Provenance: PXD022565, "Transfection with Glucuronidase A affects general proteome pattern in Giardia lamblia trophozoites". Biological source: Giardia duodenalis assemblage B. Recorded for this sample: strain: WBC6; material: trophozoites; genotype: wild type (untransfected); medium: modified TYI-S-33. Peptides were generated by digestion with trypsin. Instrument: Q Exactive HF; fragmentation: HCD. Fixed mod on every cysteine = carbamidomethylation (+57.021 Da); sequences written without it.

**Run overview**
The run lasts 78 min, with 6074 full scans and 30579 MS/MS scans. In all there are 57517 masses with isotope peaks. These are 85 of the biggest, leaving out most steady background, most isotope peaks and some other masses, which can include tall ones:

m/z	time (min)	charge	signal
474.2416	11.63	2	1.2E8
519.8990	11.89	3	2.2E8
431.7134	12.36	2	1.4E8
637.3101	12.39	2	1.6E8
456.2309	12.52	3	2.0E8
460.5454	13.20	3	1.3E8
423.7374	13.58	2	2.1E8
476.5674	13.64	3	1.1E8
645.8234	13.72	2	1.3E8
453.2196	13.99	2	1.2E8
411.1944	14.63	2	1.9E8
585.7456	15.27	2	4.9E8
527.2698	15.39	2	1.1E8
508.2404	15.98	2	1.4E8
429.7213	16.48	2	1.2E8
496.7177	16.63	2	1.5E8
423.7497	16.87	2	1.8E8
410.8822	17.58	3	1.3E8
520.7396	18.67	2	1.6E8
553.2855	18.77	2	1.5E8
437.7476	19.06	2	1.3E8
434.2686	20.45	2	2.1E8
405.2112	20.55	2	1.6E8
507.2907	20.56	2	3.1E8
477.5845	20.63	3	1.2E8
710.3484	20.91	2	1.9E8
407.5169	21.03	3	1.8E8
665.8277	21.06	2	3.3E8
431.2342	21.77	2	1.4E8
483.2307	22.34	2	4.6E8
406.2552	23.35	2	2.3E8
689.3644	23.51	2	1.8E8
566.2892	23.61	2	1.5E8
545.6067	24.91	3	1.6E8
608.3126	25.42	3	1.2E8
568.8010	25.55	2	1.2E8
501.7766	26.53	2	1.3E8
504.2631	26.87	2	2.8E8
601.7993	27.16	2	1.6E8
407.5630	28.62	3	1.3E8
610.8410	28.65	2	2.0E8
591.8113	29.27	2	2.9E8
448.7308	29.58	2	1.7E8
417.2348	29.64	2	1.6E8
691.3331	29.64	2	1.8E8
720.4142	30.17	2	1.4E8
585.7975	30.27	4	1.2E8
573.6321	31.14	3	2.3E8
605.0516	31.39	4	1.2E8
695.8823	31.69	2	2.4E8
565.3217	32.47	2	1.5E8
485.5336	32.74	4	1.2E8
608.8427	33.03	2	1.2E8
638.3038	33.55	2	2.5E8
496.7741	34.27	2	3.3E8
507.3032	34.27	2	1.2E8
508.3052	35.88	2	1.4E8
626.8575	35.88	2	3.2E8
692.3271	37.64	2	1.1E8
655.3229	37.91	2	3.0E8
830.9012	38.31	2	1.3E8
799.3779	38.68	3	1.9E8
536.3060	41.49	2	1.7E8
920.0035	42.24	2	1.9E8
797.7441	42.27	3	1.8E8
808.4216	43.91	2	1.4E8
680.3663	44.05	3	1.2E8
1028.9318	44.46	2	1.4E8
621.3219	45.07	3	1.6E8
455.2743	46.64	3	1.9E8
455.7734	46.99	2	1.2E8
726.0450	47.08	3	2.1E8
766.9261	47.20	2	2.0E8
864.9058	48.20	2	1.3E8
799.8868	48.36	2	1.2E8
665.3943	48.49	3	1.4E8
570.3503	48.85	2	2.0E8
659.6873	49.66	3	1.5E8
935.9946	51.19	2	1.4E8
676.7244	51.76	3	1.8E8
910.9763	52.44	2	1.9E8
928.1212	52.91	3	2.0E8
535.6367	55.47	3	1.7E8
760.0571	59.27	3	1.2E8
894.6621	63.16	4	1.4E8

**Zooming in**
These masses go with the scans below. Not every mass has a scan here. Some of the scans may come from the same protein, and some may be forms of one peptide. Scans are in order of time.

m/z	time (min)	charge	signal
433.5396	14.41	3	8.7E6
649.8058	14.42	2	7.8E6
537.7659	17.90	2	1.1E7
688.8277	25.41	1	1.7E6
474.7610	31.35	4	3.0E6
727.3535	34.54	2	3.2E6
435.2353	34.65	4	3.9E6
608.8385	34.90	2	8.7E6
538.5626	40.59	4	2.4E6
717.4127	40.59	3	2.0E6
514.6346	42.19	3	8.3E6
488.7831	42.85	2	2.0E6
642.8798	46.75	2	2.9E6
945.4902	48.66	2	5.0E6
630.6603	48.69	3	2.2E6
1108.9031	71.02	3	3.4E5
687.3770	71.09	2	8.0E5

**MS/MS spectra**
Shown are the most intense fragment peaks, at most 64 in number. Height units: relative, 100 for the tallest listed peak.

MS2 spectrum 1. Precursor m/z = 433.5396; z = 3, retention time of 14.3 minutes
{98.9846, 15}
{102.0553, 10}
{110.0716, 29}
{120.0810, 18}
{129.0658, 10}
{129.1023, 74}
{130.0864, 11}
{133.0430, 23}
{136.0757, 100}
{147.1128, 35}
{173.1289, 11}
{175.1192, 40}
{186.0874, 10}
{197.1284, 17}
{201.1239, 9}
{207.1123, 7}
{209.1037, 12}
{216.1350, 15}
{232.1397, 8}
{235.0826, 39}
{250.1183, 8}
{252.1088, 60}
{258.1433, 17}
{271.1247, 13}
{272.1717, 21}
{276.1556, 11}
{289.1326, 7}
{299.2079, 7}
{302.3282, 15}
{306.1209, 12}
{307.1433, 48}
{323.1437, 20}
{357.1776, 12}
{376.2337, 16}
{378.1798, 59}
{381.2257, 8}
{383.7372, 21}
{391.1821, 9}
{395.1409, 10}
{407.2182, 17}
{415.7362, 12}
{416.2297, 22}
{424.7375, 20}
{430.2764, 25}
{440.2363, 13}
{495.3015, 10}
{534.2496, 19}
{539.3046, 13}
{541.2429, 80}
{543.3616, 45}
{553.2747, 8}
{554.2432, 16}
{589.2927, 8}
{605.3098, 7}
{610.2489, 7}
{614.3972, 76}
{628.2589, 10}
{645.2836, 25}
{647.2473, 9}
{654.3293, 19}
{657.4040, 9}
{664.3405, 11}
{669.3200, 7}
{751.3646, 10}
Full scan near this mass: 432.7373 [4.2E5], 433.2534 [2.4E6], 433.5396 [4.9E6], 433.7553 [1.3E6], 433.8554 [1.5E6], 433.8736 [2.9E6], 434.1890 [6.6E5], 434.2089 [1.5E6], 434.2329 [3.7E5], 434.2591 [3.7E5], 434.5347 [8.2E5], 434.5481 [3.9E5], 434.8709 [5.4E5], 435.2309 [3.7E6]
Peptide: SKEDGQIYACK
Confidence: 99%
Peaks accounted for:
102.0553  imm(E)
129.1023  y1-H2O
130.0864  y1-NH3
133.0430  imm(C(cam))
136.0757  imm(Y)
147.1128  y1
216.1350  b2
271.1247  y4²⁺
289.1326  y2-H2O
307.1433  y2
323.1437  b6²⁺
378.1798  y3
395.1409  internal YAC
541.2429  y4
628.2589  b6-NH3
645.2836  b6
654.3293  y5

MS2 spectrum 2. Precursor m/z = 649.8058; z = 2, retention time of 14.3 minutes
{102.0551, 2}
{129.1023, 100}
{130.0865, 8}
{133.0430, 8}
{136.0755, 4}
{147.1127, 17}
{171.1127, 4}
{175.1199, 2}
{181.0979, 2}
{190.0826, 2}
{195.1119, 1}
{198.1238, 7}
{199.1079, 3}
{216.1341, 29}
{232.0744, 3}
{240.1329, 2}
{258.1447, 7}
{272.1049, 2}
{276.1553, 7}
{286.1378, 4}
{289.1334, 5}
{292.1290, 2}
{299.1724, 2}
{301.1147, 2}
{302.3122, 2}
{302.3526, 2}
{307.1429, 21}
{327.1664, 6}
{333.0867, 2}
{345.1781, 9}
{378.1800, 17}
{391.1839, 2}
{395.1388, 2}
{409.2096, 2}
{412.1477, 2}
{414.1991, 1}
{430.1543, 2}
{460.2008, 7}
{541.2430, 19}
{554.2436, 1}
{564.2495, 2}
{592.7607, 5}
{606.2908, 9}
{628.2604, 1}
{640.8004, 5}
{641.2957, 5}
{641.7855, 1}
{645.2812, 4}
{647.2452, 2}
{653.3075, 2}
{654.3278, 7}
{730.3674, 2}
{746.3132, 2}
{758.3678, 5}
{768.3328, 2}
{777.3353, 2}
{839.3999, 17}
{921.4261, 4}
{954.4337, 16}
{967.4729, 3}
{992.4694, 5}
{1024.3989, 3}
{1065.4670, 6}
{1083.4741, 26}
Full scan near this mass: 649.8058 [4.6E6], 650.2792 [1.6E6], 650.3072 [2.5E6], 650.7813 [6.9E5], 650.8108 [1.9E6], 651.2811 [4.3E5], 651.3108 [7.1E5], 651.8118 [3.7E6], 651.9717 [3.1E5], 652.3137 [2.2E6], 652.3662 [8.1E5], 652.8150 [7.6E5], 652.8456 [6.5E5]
The same neutral mass as scan 1, at another charge and at about the same time. Shared peaks include that scan's b2, b6, y1, y2, y3, y4 and y5.
Peptide: SKEDGQIYACK
Confidence: 99%
Peaks accounted for:
102.0551  imm(E)
129.1023  y1-H2O
130.0865  y1-NH3
133.0430  imm(C(cam))
136.0755  imm(Y)
147.1127  y1
198.1238  b2-H2O
199.1079  b2-NH3
216.1341  b2
232.0744  internal AC
240.1329  internal KE-H2O
258.1447  internal KE
289.1334  y2-H2O
299.1724  internal GQI
301.1147  internal DGQ
307.1429  y2
327.1664  b3-H2O
345.1781  b3
378.1800  y3
395.1388  internal YAC
414.1991  internal DGQI
430.1543  internal EDGQ
460.2008  b4
541.2430  y4
606.2908  y10²⁺
628.2604  b6-NH3
640.8004  precursor-H2O²⁺
641.2957  precursor-NH3²⁺
645.2812  b6
654.3278  y5
730.3674  a7
758.3678  b7
839.3999  y7
921.4261  b8
954.4337  y8
992.4694  b9
1065.4670  y9-H2O
1083.4741  y9

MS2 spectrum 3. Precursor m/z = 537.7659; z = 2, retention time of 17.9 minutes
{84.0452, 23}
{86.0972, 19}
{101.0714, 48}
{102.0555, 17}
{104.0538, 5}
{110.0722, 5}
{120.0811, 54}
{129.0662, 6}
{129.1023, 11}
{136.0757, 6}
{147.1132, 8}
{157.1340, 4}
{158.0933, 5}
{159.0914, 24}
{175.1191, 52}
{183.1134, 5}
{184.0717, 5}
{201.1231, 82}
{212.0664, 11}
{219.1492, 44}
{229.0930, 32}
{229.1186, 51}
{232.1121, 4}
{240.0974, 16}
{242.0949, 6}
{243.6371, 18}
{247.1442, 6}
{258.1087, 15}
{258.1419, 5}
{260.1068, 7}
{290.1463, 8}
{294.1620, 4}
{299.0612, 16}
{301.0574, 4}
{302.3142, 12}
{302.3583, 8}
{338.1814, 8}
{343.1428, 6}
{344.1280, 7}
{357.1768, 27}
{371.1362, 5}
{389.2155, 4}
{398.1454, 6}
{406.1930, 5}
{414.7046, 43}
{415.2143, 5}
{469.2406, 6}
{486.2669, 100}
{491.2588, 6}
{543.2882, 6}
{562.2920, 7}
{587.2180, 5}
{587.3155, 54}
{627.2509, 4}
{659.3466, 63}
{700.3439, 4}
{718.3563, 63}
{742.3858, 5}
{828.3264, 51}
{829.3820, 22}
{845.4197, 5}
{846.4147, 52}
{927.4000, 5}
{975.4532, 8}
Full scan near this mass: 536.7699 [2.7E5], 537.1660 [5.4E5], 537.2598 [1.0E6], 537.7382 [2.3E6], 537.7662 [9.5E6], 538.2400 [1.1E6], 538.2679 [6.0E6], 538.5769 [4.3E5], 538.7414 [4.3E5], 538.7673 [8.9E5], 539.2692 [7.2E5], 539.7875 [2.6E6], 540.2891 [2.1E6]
Peptide: VEQMTPVDR
Confidence: 99%
Peaks accounted for:
84.0452  imm(E-H2O)
101.0714  imm(Q)
102.0555  imm(E)
104.0538  imm(M)
158.0933  y1-NH3
175.1191  y1
201.1231  a2
229.1186  b2
232.1121  internal QM-CO
240.0974  internal EQ-H2O
243.6371  y4²⁺
258.1087  internal EQ
260.1068  internal QM
290.1463  y2
294.1620  y5²⁺
357.1768  b3
389.2155  y3
414.7046  y7-H2O²⁺
469.2406  y4-NH3
486.2669  y4
587.3155  y5
700.3439  y6-H2O
718.3563  y6
829.3820  y7-NH3
846.4147  y7
975.4532  y8

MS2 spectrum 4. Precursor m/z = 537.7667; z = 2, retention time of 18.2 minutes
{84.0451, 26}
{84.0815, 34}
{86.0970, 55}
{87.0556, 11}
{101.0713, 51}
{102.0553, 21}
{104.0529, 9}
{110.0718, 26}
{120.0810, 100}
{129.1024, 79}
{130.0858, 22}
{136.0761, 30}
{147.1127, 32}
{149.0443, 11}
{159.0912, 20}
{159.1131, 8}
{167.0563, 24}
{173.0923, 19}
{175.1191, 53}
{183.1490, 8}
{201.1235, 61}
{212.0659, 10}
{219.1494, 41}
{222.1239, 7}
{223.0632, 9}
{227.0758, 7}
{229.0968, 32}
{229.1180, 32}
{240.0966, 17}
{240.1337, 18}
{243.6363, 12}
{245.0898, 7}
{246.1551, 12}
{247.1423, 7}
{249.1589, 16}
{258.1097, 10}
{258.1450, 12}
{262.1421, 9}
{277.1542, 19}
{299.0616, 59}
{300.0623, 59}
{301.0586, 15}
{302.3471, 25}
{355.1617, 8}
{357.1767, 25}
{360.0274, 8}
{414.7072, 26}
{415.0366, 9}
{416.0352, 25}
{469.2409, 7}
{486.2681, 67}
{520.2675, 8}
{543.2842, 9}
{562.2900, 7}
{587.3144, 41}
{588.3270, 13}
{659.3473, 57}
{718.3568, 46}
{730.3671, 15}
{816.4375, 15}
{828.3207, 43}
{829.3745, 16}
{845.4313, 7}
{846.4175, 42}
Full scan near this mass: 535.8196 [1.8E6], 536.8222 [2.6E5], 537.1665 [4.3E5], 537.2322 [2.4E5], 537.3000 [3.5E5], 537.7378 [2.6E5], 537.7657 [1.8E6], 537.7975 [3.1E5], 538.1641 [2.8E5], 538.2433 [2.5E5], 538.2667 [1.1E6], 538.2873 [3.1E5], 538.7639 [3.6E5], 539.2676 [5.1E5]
The same precursor as scan 3 and at about the same time. The peaks in common include scan 3's b2, b3, y1, y4, y4²⁺, y5, y6 and y7.
Peptide: VEQMTPVDR
Confidence: 99%
Peaks accounted for:
84.0451  imm(E-H2O)
101.0713  imm(Q)
102.0553  imm(E)
104.0529  imm(M)
175.1191  y1
201.1235  a2
229.1180  b2
243.6363  y4²⁺
357.1767  b3
414.7072  y7-H2O²⁺
469.2409  y4-NH3
486.2681  y4
587.3144  y5
718.3568  y6
846.4175  y7

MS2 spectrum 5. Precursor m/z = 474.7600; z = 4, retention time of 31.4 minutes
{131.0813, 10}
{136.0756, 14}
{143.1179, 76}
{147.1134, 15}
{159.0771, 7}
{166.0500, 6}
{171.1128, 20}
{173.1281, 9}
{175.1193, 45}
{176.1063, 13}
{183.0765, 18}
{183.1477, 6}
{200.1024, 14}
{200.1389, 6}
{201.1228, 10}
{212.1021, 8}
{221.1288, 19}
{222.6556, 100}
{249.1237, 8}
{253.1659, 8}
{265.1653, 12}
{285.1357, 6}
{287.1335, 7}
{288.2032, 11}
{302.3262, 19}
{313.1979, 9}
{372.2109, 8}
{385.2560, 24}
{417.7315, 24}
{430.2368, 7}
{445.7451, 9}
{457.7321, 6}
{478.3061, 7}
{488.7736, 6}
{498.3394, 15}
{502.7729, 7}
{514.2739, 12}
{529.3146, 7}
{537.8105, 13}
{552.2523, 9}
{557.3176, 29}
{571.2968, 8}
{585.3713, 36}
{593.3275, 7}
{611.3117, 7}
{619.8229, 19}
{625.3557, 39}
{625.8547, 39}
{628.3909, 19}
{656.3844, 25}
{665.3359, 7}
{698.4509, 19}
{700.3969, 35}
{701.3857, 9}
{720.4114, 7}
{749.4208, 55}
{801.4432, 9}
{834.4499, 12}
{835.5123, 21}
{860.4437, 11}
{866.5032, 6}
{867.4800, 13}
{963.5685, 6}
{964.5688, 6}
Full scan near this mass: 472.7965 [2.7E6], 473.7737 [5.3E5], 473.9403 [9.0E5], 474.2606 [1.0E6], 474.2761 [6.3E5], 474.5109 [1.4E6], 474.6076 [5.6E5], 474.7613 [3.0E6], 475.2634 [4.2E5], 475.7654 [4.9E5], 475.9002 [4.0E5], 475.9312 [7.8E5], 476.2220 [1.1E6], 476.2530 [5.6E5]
Peptide: GVRPFVPNHFSPDLRR at M+2
Confidence: 99%
Peaks accounted for:
175.1193  y1
222.6556  y3²⁺
313.1979  b3
372.2109  y6²⁺
445.7451  y7²⁺
502.7729  b9²⁺
514.2739  y8²⁺
557.3176  b5
571.2968  y9²⁺
611.3117  b11-NH3²⁺
619.8229  b11²⁺
628.3909  a6
656.3844  b6
867.4800  b8

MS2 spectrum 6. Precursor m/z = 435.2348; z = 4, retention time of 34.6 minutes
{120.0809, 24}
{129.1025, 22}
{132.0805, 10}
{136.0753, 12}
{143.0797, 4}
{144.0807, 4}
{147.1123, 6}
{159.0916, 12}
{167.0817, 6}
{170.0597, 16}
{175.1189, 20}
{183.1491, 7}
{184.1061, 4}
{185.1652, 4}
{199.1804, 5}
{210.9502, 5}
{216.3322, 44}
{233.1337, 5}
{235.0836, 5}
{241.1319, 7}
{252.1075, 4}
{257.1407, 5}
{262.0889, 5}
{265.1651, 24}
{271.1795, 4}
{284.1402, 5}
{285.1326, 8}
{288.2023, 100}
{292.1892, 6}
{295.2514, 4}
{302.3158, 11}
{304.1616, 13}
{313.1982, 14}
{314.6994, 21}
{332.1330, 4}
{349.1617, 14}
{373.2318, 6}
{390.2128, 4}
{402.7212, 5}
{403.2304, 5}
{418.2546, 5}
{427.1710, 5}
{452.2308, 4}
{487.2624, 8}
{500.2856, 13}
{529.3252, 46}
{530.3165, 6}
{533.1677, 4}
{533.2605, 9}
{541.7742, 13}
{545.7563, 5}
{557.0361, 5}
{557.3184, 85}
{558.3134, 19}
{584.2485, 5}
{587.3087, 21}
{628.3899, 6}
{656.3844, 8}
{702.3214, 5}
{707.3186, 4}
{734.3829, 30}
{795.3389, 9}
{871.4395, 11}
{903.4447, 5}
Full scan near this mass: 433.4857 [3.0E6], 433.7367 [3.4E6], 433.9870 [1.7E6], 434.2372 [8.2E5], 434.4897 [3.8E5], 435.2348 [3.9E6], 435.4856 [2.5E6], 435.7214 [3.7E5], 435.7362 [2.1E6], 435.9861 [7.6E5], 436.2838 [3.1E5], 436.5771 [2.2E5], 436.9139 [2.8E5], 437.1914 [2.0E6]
Peptide: GVRPFVPNHFSPDLR
Confidence: 99%
Peaks accounted for:
120.0809  imm(F)
129.1025  a2
175.1189  y1
252.1075  internal NH
257.1407  internal HF-CO
271.1795  y2-NH3
285.1326  internal HF
288.2023  y2
313.1982  b3
349.1617  internal PNH
403.2304  y3
500.2856  y4
529.3252  a5
533.2605  y9-NH3²⁺
541.7742  y9²⁺
557.3184  b5
587.3087  y5
628.3899  a6
656.3844  b6
734.3829  y6
871.4395  y7

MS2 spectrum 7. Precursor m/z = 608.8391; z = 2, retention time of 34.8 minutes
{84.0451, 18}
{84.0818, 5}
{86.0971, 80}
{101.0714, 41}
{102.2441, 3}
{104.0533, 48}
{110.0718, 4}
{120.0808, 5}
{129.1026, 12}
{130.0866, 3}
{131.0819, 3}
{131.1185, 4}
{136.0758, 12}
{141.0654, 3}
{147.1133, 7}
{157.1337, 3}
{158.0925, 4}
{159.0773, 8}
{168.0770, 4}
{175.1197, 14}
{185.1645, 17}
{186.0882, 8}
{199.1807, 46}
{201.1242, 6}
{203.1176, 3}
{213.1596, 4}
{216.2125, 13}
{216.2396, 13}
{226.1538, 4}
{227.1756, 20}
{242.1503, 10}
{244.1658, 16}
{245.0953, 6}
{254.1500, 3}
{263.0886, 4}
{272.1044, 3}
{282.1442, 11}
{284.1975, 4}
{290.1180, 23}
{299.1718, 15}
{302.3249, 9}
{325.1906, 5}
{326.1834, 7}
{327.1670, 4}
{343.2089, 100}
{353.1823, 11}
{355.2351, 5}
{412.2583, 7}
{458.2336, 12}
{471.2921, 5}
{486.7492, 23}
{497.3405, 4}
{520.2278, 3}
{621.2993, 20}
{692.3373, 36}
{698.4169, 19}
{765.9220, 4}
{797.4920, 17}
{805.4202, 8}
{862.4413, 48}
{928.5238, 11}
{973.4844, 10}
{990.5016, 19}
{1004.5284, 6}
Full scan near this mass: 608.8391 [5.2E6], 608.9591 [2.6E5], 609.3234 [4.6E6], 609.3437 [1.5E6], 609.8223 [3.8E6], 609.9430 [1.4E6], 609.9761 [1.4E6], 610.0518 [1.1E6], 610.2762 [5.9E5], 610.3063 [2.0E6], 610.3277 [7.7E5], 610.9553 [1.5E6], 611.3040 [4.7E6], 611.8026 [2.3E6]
Peptide: LLQGLAYDPAR
Confidence: 99%
Peaks accounted for:
84.0451  imm(Q-NH3)
86.0971  imm(L/I)
101.0714  imm(Q)
136.0758  imm(Y)
158.0925  y1-NH3
175.1197  y1
186.0882  internal QG
199.1807  a2
227.1756  b2
242.1503  internal LQ
299.1718  internal LQG
326.1834  y3-NH3
343.2089  y3
355.2351  b3
412.2583  b4
458.2336  y4
486.7492  y9-H2O²⁺
621.2993  y5
692.3373  y6
805.4202  y7
862.4413  y8
990.5016  y9
Likely co-fragmented peptide: TGMMVVQNLPK [z=2] - y1 147.1133, b2 159.0773, y2 244.1658, b3 290.1180, y4 471.2921, b5 520.2278, y6 698.4169, y7 797.4920, y8 928.5238

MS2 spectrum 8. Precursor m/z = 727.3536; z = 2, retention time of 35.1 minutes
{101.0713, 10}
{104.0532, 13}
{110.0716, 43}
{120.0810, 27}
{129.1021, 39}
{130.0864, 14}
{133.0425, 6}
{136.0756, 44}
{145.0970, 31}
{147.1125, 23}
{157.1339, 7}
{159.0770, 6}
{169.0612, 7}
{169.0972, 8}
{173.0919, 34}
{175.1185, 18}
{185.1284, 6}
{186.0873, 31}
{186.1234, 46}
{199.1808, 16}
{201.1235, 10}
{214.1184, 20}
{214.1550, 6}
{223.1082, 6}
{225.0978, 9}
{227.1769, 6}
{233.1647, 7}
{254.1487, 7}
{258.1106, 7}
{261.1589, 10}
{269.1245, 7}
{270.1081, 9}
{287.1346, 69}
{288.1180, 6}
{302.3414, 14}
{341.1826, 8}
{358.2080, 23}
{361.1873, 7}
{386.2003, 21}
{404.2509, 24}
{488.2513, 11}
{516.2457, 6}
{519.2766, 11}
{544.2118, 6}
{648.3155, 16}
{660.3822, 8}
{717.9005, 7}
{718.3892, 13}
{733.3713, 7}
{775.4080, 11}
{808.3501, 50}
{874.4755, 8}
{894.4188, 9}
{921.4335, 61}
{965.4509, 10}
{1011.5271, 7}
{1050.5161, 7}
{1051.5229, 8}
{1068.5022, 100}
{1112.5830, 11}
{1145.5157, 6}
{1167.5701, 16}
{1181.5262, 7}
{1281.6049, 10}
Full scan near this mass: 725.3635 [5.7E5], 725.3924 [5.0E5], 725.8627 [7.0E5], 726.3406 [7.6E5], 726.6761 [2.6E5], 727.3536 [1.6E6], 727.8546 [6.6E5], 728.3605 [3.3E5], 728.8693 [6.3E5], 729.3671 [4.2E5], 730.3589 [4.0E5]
Peptide: TANVFLCEDGSIK
Confidence: 99%
Peaks accounted for:
120.0810  imm(F)
129.1021  y1-H2O
130.0864  y1-NH3
133.0425  imm(C(cam))
145.0970  a2
147.1125  y1
173.0919  b2
186.0873  internal AN
186.1234  internal NV-CO
201.1235  internal SI
214.1184  internal NV
233.1647  internal FL-CO
261.1589  internal FL
269.1245  b3-H2O
270.1081  b3-NH3
287.1346  b3
358.2080  a4
361.1873  internal NVF
386.2003  b4
404.2509  y4
516.2457  b5-NH3
519.2766  y5
648.3155  y6
808.3501  y7
921.4335  y8
1068.5022  y9
1167.5701  y10
1281.6049  y11

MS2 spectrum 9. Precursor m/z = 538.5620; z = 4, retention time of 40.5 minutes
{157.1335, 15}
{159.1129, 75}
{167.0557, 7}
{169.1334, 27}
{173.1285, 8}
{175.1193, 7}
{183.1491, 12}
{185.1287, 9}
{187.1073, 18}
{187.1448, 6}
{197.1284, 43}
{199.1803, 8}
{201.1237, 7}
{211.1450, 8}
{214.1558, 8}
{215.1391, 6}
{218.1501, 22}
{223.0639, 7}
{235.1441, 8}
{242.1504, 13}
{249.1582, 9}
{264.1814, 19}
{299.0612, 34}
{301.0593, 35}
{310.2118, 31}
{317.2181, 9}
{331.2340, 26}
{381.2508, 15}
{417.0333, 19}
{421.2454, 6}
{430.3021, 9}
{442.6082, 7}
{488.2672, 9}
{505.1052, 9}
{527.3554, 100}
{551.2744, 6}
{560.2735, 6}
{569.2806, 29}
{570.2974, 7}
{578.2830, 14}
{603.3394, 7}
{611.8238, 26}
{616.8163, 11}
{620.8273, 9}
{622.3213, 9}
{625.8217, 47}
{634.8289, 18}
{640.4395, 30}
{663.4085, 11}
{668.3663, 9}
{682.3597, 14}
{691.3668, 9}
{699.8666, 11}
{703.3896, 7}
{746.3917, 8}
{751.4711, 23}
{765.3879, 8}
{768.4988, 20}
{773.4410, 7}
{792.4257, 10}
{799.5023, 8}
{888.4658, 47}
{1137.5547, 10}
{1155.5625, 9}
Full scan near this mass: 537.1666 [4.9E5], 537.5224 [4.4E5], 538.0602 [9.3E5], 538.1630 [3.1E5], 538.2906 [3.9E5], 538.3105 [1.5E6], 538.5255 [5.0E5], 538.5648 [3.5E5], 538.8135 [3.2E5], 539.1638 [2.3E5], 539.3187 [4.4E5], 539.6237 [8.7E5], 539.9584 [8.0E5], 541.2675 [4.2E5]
Peptide: EPEKRPSTTELIQLPVIAK at M+2
Confidence: 99%
Peaks accounted for:
157.1335  internal IA-CO
169.1334  internal PV-CO
183.1491  internal LP-CO
185.1287  internal IA
197.1284  internal PV
201.1237  y2-NH3
211.1450  internal LP
214.1558  internal IQ-CO
218.1501  y2
242.1504  internal IQ
264.1814  y5²⁺
310.2118  internal LPV
331.2340  y3
381.2508  internal PVIA
430.3021  y4
527.3554  y5
569.2806  b10-H2O²⁺
578.2830  b10²⁺
625.8217  b11-H2O²⁺
634.8289  b11²⁺
640.4395  y6
663.4085  y12²⁺
682.3597  b12-H2O²⁺
691.3668  b12²⁺
746.3917  b13-H2O²⁺
751.4711  y7-NH3
768.4988  y7
1137.5547  b10-H2O
1155.5625  b10

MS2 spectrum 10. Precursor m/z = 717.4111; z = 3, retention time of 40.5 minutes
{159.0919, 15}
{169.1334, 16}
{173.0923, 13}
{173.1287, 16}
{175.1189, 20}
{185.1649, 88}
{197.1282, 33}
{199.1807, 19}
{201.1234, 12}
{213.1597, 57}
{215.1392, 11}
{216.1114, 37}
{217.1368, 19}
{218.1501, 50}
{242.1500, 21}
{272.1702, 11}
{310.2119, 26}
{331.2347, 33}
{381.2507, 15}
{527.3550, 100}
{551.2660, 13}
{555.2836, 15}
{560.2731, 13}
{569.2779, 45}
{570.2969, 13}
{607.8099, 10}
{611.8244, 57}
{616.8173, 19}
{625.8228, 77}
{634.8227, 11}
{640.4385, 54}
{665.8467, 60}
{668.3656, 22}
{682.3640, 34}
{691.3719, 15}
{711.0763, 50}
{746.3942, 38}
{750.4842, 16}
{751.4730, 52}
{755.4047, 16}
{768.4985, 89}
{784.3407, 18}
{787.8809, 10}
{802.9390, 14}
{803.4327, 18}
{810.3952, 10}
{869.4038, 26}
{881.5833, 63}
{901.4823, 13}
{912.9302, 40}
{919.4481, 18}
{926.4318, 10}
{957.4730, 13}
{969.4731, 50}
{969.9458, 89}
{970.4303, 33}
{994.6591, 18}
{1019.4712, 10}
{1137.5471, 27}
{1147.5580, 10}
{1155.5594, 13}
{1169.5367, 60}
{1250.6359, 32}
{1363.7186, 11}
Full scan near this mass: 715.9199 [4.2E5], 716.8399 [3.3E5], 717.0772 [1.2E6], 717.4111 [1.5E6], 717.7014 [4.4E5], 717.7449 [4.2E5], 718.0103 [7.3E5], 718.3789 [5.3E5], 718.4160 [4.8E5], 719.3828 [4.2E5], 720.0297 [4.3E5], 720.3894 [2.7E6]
Peptide: EPEKRPSTTELIQLPVIAK at M+1
Confidence: 90%
Peaks accounted for:
169.1334  internal PV-CO
185.1649  internal VI-CO
197.1282  internal PV
201.1234  y2-NH3
213.1597  internal VI
218.1501  y2
242.1500  internal IQ
310.2119  internal LPV
331.2347  y3
381.2507  internal PVIA
527.3550  y5
569.2779  b10-H2O²⁺
625.8228  b11-H2O²⁺
634.8227  b11²⁺
640.4385  y6
682.3640  b12-H2O²⁺
691.3719  b12²⁺
711.0763  precursor-H2O³⁺
746.3942  b13-H2O²⁺
751.4730  y7-NH3
755.4047  b13²⁺
768.4985  y7
802.9390  b14-H2O²⁺
803.4327  b14-NH3²⁺
881.5833  y8
901.4823  b16-NH3²⁺
994.6591  y9
1137.5471  b10-H2O
1155.5594  b10
1250.6359  b11-H2O
1363.7186  b12-H2O

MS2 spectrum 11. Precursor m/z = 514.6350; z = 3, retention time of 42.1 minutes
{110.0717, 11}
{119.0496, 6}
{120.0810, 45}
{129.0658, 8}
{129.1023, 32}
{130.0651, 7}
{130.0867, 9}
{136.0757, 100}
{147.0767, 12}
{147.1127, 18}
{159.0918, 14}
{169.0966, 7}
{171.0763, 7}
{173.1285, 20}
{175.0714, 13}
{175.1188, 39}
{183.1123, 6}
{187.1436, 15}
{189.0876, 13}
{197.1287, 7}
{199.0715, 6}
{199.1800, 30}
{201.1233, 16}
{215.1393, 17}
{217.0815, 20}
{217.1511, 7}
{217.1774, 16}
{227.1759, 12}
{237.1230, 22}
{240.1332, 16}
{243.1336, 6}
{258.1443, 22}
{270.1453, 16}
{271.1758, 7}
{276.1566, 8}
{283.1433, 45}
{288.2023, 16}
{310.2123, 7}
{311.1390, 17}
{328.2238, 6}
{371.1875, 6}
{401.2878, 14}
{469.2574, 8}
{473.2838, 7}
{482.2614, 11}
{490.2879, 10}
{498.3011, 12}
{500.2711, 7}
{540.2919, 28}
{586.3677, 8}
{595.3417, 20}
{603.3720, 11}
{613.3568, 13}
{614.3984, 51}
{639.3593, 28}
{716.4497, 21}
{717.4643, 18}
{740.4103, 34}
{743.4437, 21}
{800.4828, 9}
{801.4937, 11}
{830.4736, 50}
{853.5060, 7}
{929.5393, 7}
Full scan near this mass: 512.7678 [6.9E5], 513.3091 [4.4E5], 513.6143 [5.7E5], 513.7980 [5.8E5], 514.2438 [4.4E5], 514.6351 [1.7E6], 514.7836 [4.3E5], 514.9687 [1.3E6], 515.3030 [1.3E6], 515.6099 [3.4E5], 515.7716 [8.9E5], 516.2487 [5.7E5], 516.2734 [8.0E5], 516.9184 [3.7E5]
Peptide: EKELLVSEVNLLR
Confidence: 99%
Peaks accounted for:
175.1188  y1
240.1332  b2-H2O
258.1443  b2
271.1758  y2-NH3
288.2023  y2
401.2878  y3
482.2614  b4-H2O
498.3011  y4-NH3
500.2711  b4
595.3417  b5-H2O
613.3568  b5
614.3984  y5
743.4437  y6
830.4736  y7
929.5393  y8

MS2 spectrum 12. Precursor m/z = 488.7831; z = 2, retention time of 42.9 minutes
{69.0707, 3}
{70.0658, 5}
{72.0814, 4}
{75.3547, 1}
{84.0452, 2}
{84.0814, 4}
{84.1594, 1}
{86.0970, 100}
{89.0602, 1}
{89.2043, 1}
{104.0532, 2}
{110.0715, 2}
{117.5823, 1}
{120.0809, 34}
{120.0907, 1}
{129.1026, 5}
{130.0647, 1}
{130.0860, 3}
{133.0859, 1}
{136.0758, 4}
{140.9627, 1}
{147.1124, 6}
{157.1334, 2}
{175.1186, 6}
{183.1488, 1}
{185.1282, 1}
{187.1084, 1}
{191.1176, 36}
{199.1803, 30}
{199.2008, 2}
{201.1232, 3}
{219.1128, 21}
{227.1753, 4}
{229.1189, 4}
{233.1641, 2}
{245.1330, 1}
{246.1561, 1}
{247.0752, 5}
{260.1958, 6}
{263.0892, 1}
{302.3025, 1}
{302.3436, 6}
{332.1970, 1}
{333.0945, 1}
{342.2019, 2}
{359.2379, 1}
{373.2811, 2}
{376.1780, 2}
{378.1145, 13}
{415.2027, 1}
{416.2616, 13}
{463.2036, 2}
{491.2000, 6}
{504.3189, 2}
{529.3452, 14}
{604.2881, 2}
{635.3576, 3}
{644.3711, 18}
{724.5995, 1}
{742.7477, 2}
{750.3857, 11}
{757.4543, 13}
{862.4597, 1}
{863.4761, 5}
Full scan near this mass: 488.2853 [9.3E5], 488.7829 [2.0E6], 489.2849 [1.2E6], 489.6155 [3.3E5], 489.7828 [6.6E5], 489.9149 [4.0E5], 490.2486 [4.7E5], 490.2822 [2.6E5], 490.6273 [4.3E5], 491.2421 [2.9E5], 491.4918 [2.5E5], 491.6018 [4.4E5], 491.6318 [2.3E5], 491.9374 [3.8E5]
Peptide: IIDMMLIK
Confidence: 99%
Peaks accounted for:
84.0814  imm(K-NH3)
86.0970  imm(L/I)
104.0532  imm(M)
129.1026  y1-H2O
130.0860  y1-NH3
147.1124  y1
199.1803  a2
201.1232  internal ID-CO
227.1753  b2
229.1189  internal ID
245.1330  internal ML
247.0752  internal DM
260.1958  y2
263.0892  internal MM
342.2019  b3
373.2811  y3
378.1145  internal DMM
491.2000  internal IDMM
504.3189  y4
604.2881  b5
635.3576  y5
750.3857  y6
863.4761  y7
Likely co-fragmented peptide: AFLDIGLAR [z=2] - y1 175.1186, b2 219.1128, y2 246.1561, b3 332.1970, y3 359.2379, y4 416.2616, y5 529.3452, y6 644.3711, y7 757.4543

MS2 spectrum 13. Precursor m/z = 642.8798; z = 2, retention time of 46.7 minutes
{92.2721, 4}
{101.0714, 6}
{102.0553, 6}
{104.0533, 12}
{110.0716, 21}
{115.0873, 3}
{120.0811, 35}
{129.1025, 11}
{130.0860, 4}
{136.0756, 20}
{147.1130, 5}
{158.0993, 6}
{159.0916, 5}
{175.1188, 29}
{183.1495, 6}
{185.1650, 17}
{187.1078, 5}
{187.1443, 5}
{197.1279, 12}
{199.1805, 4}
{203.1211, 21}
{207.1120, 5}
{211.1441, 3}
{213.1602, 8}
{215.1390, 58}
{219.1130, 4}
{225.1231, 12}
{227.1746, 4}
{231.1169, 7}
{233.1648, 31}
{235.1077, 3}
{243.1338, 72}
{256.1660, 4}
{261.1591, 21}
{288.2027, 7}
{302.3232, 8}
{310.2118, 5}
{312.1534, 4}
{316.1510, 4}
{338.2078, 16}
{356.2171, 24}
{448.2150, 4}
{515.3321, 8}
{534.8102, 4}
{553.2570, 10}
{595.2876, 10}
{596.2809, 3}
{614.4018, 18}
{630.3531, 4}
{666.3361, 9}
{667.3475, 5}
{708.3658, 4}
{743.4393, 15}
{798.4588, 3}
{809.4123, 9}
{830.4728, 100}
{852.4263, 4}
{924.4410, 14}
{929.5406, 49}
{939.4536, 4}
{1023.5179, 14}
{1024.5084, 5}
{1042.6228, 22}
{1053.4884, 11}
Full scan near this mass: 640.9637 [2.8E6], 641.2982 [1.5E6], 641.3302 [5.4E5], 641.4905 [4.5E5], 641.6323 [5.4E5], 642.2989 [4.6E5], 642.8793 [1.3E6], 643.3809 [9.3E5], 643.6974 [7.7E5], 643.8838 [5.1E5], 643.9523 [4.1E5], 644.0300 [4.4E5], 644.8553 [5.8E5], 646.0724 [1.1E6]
Against scan 11, the neutral mass is about 257.14 Da lighter. The peaks in common include that scan's y1, y2, y5, y6, y7 and y8. Moved by the same mass: scan 11's b4 to 243.1338 (b2 here), b5 to 356.2171 (b3 here).
Peptide: ELLVSEVNLLR
Confidence: 99%
Peaks accounted for:
102.0553  a1
175.1188  y1
185.1650  internal LV-CO
187.1078  internal VS
199.1805  internal LL-CO
213.1602  internal LV
215.1390  a2
225.1231  b2-H2O
227.1746  internal LL
243.1338  b2
288.2027  y2
316.1510  internal VSE
338.2078  b3-H2O
356.2171  b3
515.3321  y4
614.4018  y5
743.4393  y6
830.4728  y7
929.5406  y8
1042.6228  y9
Likely co-fragmented peptide: LFVDTIFSADR [z=2] - b2 261.1591, y4 448.2150, y6 708.3658, y7 809.4123, y8 924.4410

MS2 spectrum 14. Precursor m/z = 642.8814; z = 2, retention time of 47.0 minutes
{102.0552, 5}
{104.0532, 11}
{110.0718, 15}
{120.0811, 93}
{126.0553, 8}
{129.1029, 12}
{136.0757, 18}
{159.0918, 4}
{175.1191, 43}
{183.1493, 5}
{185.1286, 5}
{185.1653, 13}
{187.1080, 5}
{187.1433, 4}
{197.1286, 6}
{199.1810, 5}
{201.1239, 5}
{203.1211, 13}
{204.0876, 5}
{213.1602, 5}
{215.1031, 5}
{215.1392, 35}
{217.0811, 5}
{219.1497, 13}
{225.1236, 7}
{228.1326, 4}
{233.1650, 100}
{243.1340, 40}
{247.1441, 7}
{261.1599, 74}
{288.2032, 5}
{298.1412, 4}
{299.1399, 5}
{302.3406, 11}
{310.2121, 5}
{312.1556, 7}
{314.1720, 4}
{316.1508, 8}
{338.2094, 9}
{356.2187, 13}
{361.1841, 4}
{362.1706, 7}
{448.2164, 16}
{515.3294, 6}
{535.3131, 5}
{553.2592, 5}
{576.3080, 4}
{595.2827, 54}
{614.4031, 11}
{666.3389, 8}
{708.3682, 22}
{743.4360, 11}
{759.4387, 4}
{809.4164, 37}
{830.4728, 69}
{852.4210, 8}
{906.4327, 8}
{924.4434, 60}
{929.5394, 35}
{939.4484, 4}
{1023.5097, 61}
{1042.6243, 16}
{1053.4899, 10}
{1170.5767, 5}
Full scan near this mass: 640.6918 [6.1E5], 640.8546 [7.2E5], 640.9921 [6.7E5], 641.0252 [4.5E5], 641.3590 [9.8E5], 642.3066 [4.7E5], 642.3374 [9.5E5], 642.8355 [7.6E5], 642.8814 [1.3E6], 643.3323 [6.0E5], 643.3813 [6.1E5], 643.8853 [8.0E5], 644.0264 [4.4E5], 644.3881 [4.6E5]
Same precursor as scan 13 and at about the same time. Shared peaks include scan 13's y1, y2, y4, y5, y6, y7, y8 and y9.
Peptide: ELLVSEVNLLR
Confidence: 99%
Peaks accounted for:
102.0552  a1
175.1191  y1
215.1392  a2
225.1236  b2-H2O
243.1340  b2
288.2032  y2
298.1412  internal VSE-H2O
316.1508  internal VSE
338.2094  b3-H2O
356.2187  b3
515.3294  y4
614.4031  y5
743.4360  y6
830.4728  y7
929.5394  y8
1042.6243  y9
Likely co-fragmented peptide: LFVDTIFSADR [z=2] - b2 261.1599, y3 361.1841, y4 448.2164, y5 595.2827, y6 708.3682, y7 809.4164, y8 924.4434, y9 1023.5097, y10 1170.5767

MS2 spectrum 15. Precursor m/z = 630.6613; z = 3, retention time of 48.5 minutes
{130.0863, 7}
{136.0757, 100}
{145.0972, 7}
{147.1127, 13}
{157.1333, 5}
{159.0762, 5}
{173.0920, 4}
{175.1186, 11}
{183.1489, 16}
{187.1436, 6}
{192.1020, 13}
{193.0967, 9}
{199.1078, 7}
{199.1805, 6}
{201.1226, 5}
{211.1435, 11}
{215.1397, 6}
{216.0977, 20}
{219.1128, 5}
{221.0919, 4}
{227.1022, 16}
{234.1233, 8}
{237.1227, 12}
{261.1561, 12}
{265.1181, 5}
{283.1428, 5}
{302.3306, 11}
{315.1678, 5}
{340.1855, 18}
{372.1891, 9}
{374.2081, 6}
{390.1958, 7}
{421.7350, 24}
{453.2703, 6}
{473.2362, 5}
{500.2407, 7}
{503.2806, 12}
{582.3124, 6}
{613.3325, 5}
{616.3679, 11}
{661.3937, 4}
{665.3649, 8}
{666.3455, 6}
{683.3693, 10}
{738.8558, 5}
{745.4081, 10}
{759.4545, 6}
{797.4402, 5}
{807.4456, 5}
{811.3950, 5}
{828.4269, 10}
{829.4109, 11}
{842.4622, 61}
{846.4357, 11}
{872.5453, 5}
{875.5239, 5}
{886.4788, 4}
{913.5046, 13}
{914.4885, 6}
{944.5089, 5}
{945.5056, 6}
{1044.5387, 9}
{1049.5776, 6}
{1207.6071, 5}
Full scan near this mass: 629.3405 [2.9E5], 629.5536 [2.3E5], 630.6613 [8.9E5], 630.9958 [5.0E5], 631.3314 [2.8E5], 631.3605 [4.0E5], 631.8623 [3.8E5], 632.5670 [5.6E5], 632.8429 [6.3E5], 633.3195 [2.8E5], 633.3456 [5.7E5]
Peptide: TNVGTPLYMAPELLENK
Confidence: 99%
Peaks accounted for:
130.0863  y1-NH3
136.0757  imm(Y)
147.1127  y1
159.0762  internal GT
183.1489  internal PL-CO
199.1078  internal TP
211.1435  internal PL
216.0977  b2
227.1022  internal PE
261.1561  y2
315.1678  b3
340.1855  internal PEL
372.1891  b4
374.2081  internal PLY
390.1958  y3
421.7350  y7²⁺
453.2703  internal PELL
473.2362  b5
503.2806  y4
582.3124  internal PELLE
616.3679  y5
665.3649  b7-H2O
666.3455  b7-NH3
683.3693  b7
745.4081  y6
828.4269  b8-H2O
829.4109  b8-NH3
842.4622  y7
846.4357  b8
913.5046  y8
1044.5387  y9
1207.6071  y10

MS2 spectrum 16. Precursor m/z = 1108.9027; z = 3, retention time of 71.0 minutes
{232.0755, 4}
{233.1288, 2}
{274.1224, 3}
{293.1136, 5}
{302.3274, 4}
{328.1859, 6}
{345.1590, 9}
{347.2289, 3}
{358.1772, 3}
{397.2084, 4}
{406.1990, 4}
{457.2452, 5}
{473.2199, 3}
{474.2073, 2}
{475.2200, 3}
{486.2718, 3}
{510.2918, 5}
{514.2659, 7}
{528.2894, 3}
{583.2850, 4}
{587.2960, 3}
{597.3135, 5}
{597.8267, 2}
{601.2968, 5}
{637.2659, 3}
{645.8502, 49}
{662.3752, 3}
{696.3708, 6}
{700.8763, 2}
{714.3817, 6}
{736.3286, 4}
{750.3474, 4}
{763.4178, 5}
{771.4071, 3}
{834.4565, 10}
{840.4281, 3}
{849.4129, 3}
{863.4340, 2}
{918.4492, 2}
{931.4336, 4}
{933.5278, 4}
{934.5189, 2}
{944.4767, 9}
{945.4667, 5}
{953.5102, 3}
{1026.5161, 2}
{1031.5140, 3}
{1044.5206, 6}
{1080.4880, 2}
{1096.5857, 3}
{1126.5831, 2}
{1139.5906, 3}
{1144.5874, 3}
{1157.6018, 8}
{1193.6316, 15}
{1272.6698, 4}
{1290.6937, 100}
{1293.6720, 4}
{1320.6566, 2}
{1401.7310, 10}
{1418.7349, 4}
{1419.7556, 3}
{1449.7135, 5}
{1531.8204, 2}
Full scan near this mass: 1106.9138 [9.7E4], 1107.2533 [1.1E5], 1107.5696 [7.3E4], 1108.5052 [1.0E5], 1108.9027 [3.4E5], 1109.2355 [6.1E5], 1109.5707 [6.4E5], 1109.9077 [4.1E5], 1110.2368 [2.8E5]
Peptide: VDIWSLGCIIYELCALQPPYVATSLDSLK
Confidence: 99%
Peaks accounted for:
232.0755  internal CA
274.1224  internal CI
293.1136  internal YE
328.1859  b3
345.1590  internal LCA
347.2289  y3
358.1772  internal PPY
406.1990  internal IYE
457.2452  internal PPYV
473.2199  internal CALQ
486.2718  a4
514.2659  b4
583.2850  b5-H2O
601.2968  b5
645.8502  y12²⁺
662.3752  y6
696.3708  b6-H2O
700.8763  y13-H2O²⁺
714.3817  b6
763.4178  y7
771.4071  b7
834.4565  y8
931.4336  b8
933.5278  y9
1026.5161  b9-H2O
1044.5206  b9
1096.5857  y10
1139.5906  b10-H2O
1157.6018  b10
1193.6316  y11
1272.6698  y12-H2O
1290.6937  y12
1320.6566  b11
1401.7310  y13-NH3
1418.7349  y13
1449.7135  b12
1531.8204  y14

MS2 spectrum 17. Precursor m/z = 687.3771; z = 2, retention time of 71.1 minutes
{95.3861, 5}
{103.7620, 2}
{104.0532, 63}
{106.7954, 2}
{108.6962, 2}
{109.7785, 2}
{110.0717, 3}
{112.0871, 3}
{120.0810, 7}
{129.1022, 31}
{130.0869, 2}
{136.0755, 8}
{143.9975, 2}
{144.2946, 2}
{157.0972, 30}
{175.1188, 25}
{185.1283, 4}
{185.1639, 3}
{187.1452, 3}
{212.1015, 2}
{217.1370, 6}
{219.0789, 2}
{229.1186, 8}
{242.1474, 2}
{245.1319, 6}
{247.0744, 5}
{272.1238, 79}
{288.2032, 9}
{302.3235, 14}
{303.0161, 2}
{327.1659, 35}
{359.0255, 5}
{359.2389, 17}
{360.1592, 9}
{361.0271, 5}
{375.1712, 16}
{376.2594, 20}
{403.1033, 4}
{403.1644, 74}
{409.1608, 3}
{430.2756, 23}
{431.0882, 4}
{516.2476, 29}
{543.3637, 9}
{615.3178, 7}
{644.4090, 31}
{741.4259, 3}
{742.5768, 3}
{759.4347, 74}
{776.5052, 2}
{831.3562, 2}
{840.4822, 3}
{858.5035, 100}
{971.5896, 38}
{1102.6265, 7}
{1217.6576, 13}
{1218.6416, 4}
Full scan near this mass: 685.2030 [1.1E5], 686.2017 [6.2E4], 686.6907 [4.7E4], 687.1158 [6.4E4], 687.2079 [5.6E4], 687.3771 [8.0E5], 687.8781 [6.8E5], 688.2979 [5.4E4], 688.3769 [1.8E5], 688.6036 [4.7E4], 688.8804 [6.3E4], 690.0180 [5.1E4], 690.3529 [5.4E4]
Peptide: no peptide assigned

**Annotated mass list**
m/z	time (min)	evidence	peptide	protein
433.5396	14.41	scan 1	SKEDGQIYACK	non-specific serine/threonine protein kinase (A0A132NYC7)
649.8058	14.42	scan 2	SKEDGQIYACK	non-specific serine/threonine protein kinase (A0A132NYC7)
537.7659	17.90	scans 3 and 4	VEQMTPVDR	non-specific serine/threonine protein kinase (A0A132NYC7)
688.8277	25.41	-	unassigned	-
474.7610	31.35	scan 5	GVRPFVPNHFSPDLRR at M+2	non-specific serine/threonine protein kinase (A0A132NYC7)
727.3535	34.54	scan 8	TANVFLCEDGSIK	non-specific serine/threonine protein kinase (A0A132NYC7)
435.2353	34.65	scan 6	GVRPFVPNHFSPDLR	non-specific serine/threonine protein kinase (A0A132NYC7)
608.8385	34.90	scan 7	LLQGLAYDPAR	non-specific serine/threonine protein kinase (A0A132NYC7)
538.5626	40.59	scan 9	EPEKRPSTTELIQLPVIAK at M+2	non-specific serine/threonine protein kinase (A0A132NYC7)
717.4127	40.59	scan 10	EPEKRPSTTELIQLPVIAK at M+1	non-specific serine/threonine protein kinase (A0A132NYC7)
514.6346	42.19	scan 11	EKELLVSEVNLLR	non-specific serine/threonine protein kinase (A0A132NYC7)
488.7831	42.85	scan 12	IIDMMLIK	non-specific serine/threonine protein kinase (A0A132NYC7)
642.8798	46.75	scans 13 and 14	ELLVSEVNLLR	non-specific serine/threonine protein kinase (A0A132NYC7)
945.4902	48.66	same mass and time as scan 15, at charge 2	TNVGTPLYMAPELLENK	non-specific serine/threonine protein kinase (A0A132NYC7)
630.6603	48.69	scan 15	TNVGTPLYMAPELLENK	non-specific serine/threonine protein kinase (A0A132NYC7)
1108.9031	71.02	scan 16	VDIWSLGCIIYELCALQPPYVATSLDSLK	non-specific serine/threonine protein kinase (A0A132NYC7)
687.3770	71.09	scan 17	unassigned	-

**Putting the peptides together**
- Scans 1, 2, 3, 4, 5, 6, 7, 8, 9, 10, 11, 12, 13, 14, 15 and 16: 12 peptides of non-specific serine/threonine protein kinase (QR46_0876, A0A132NYC7). These scans cover residues 29-39, 50-62, 150-162, 180-196, 202-230, 236-289 and 297-305 of its 376 residues.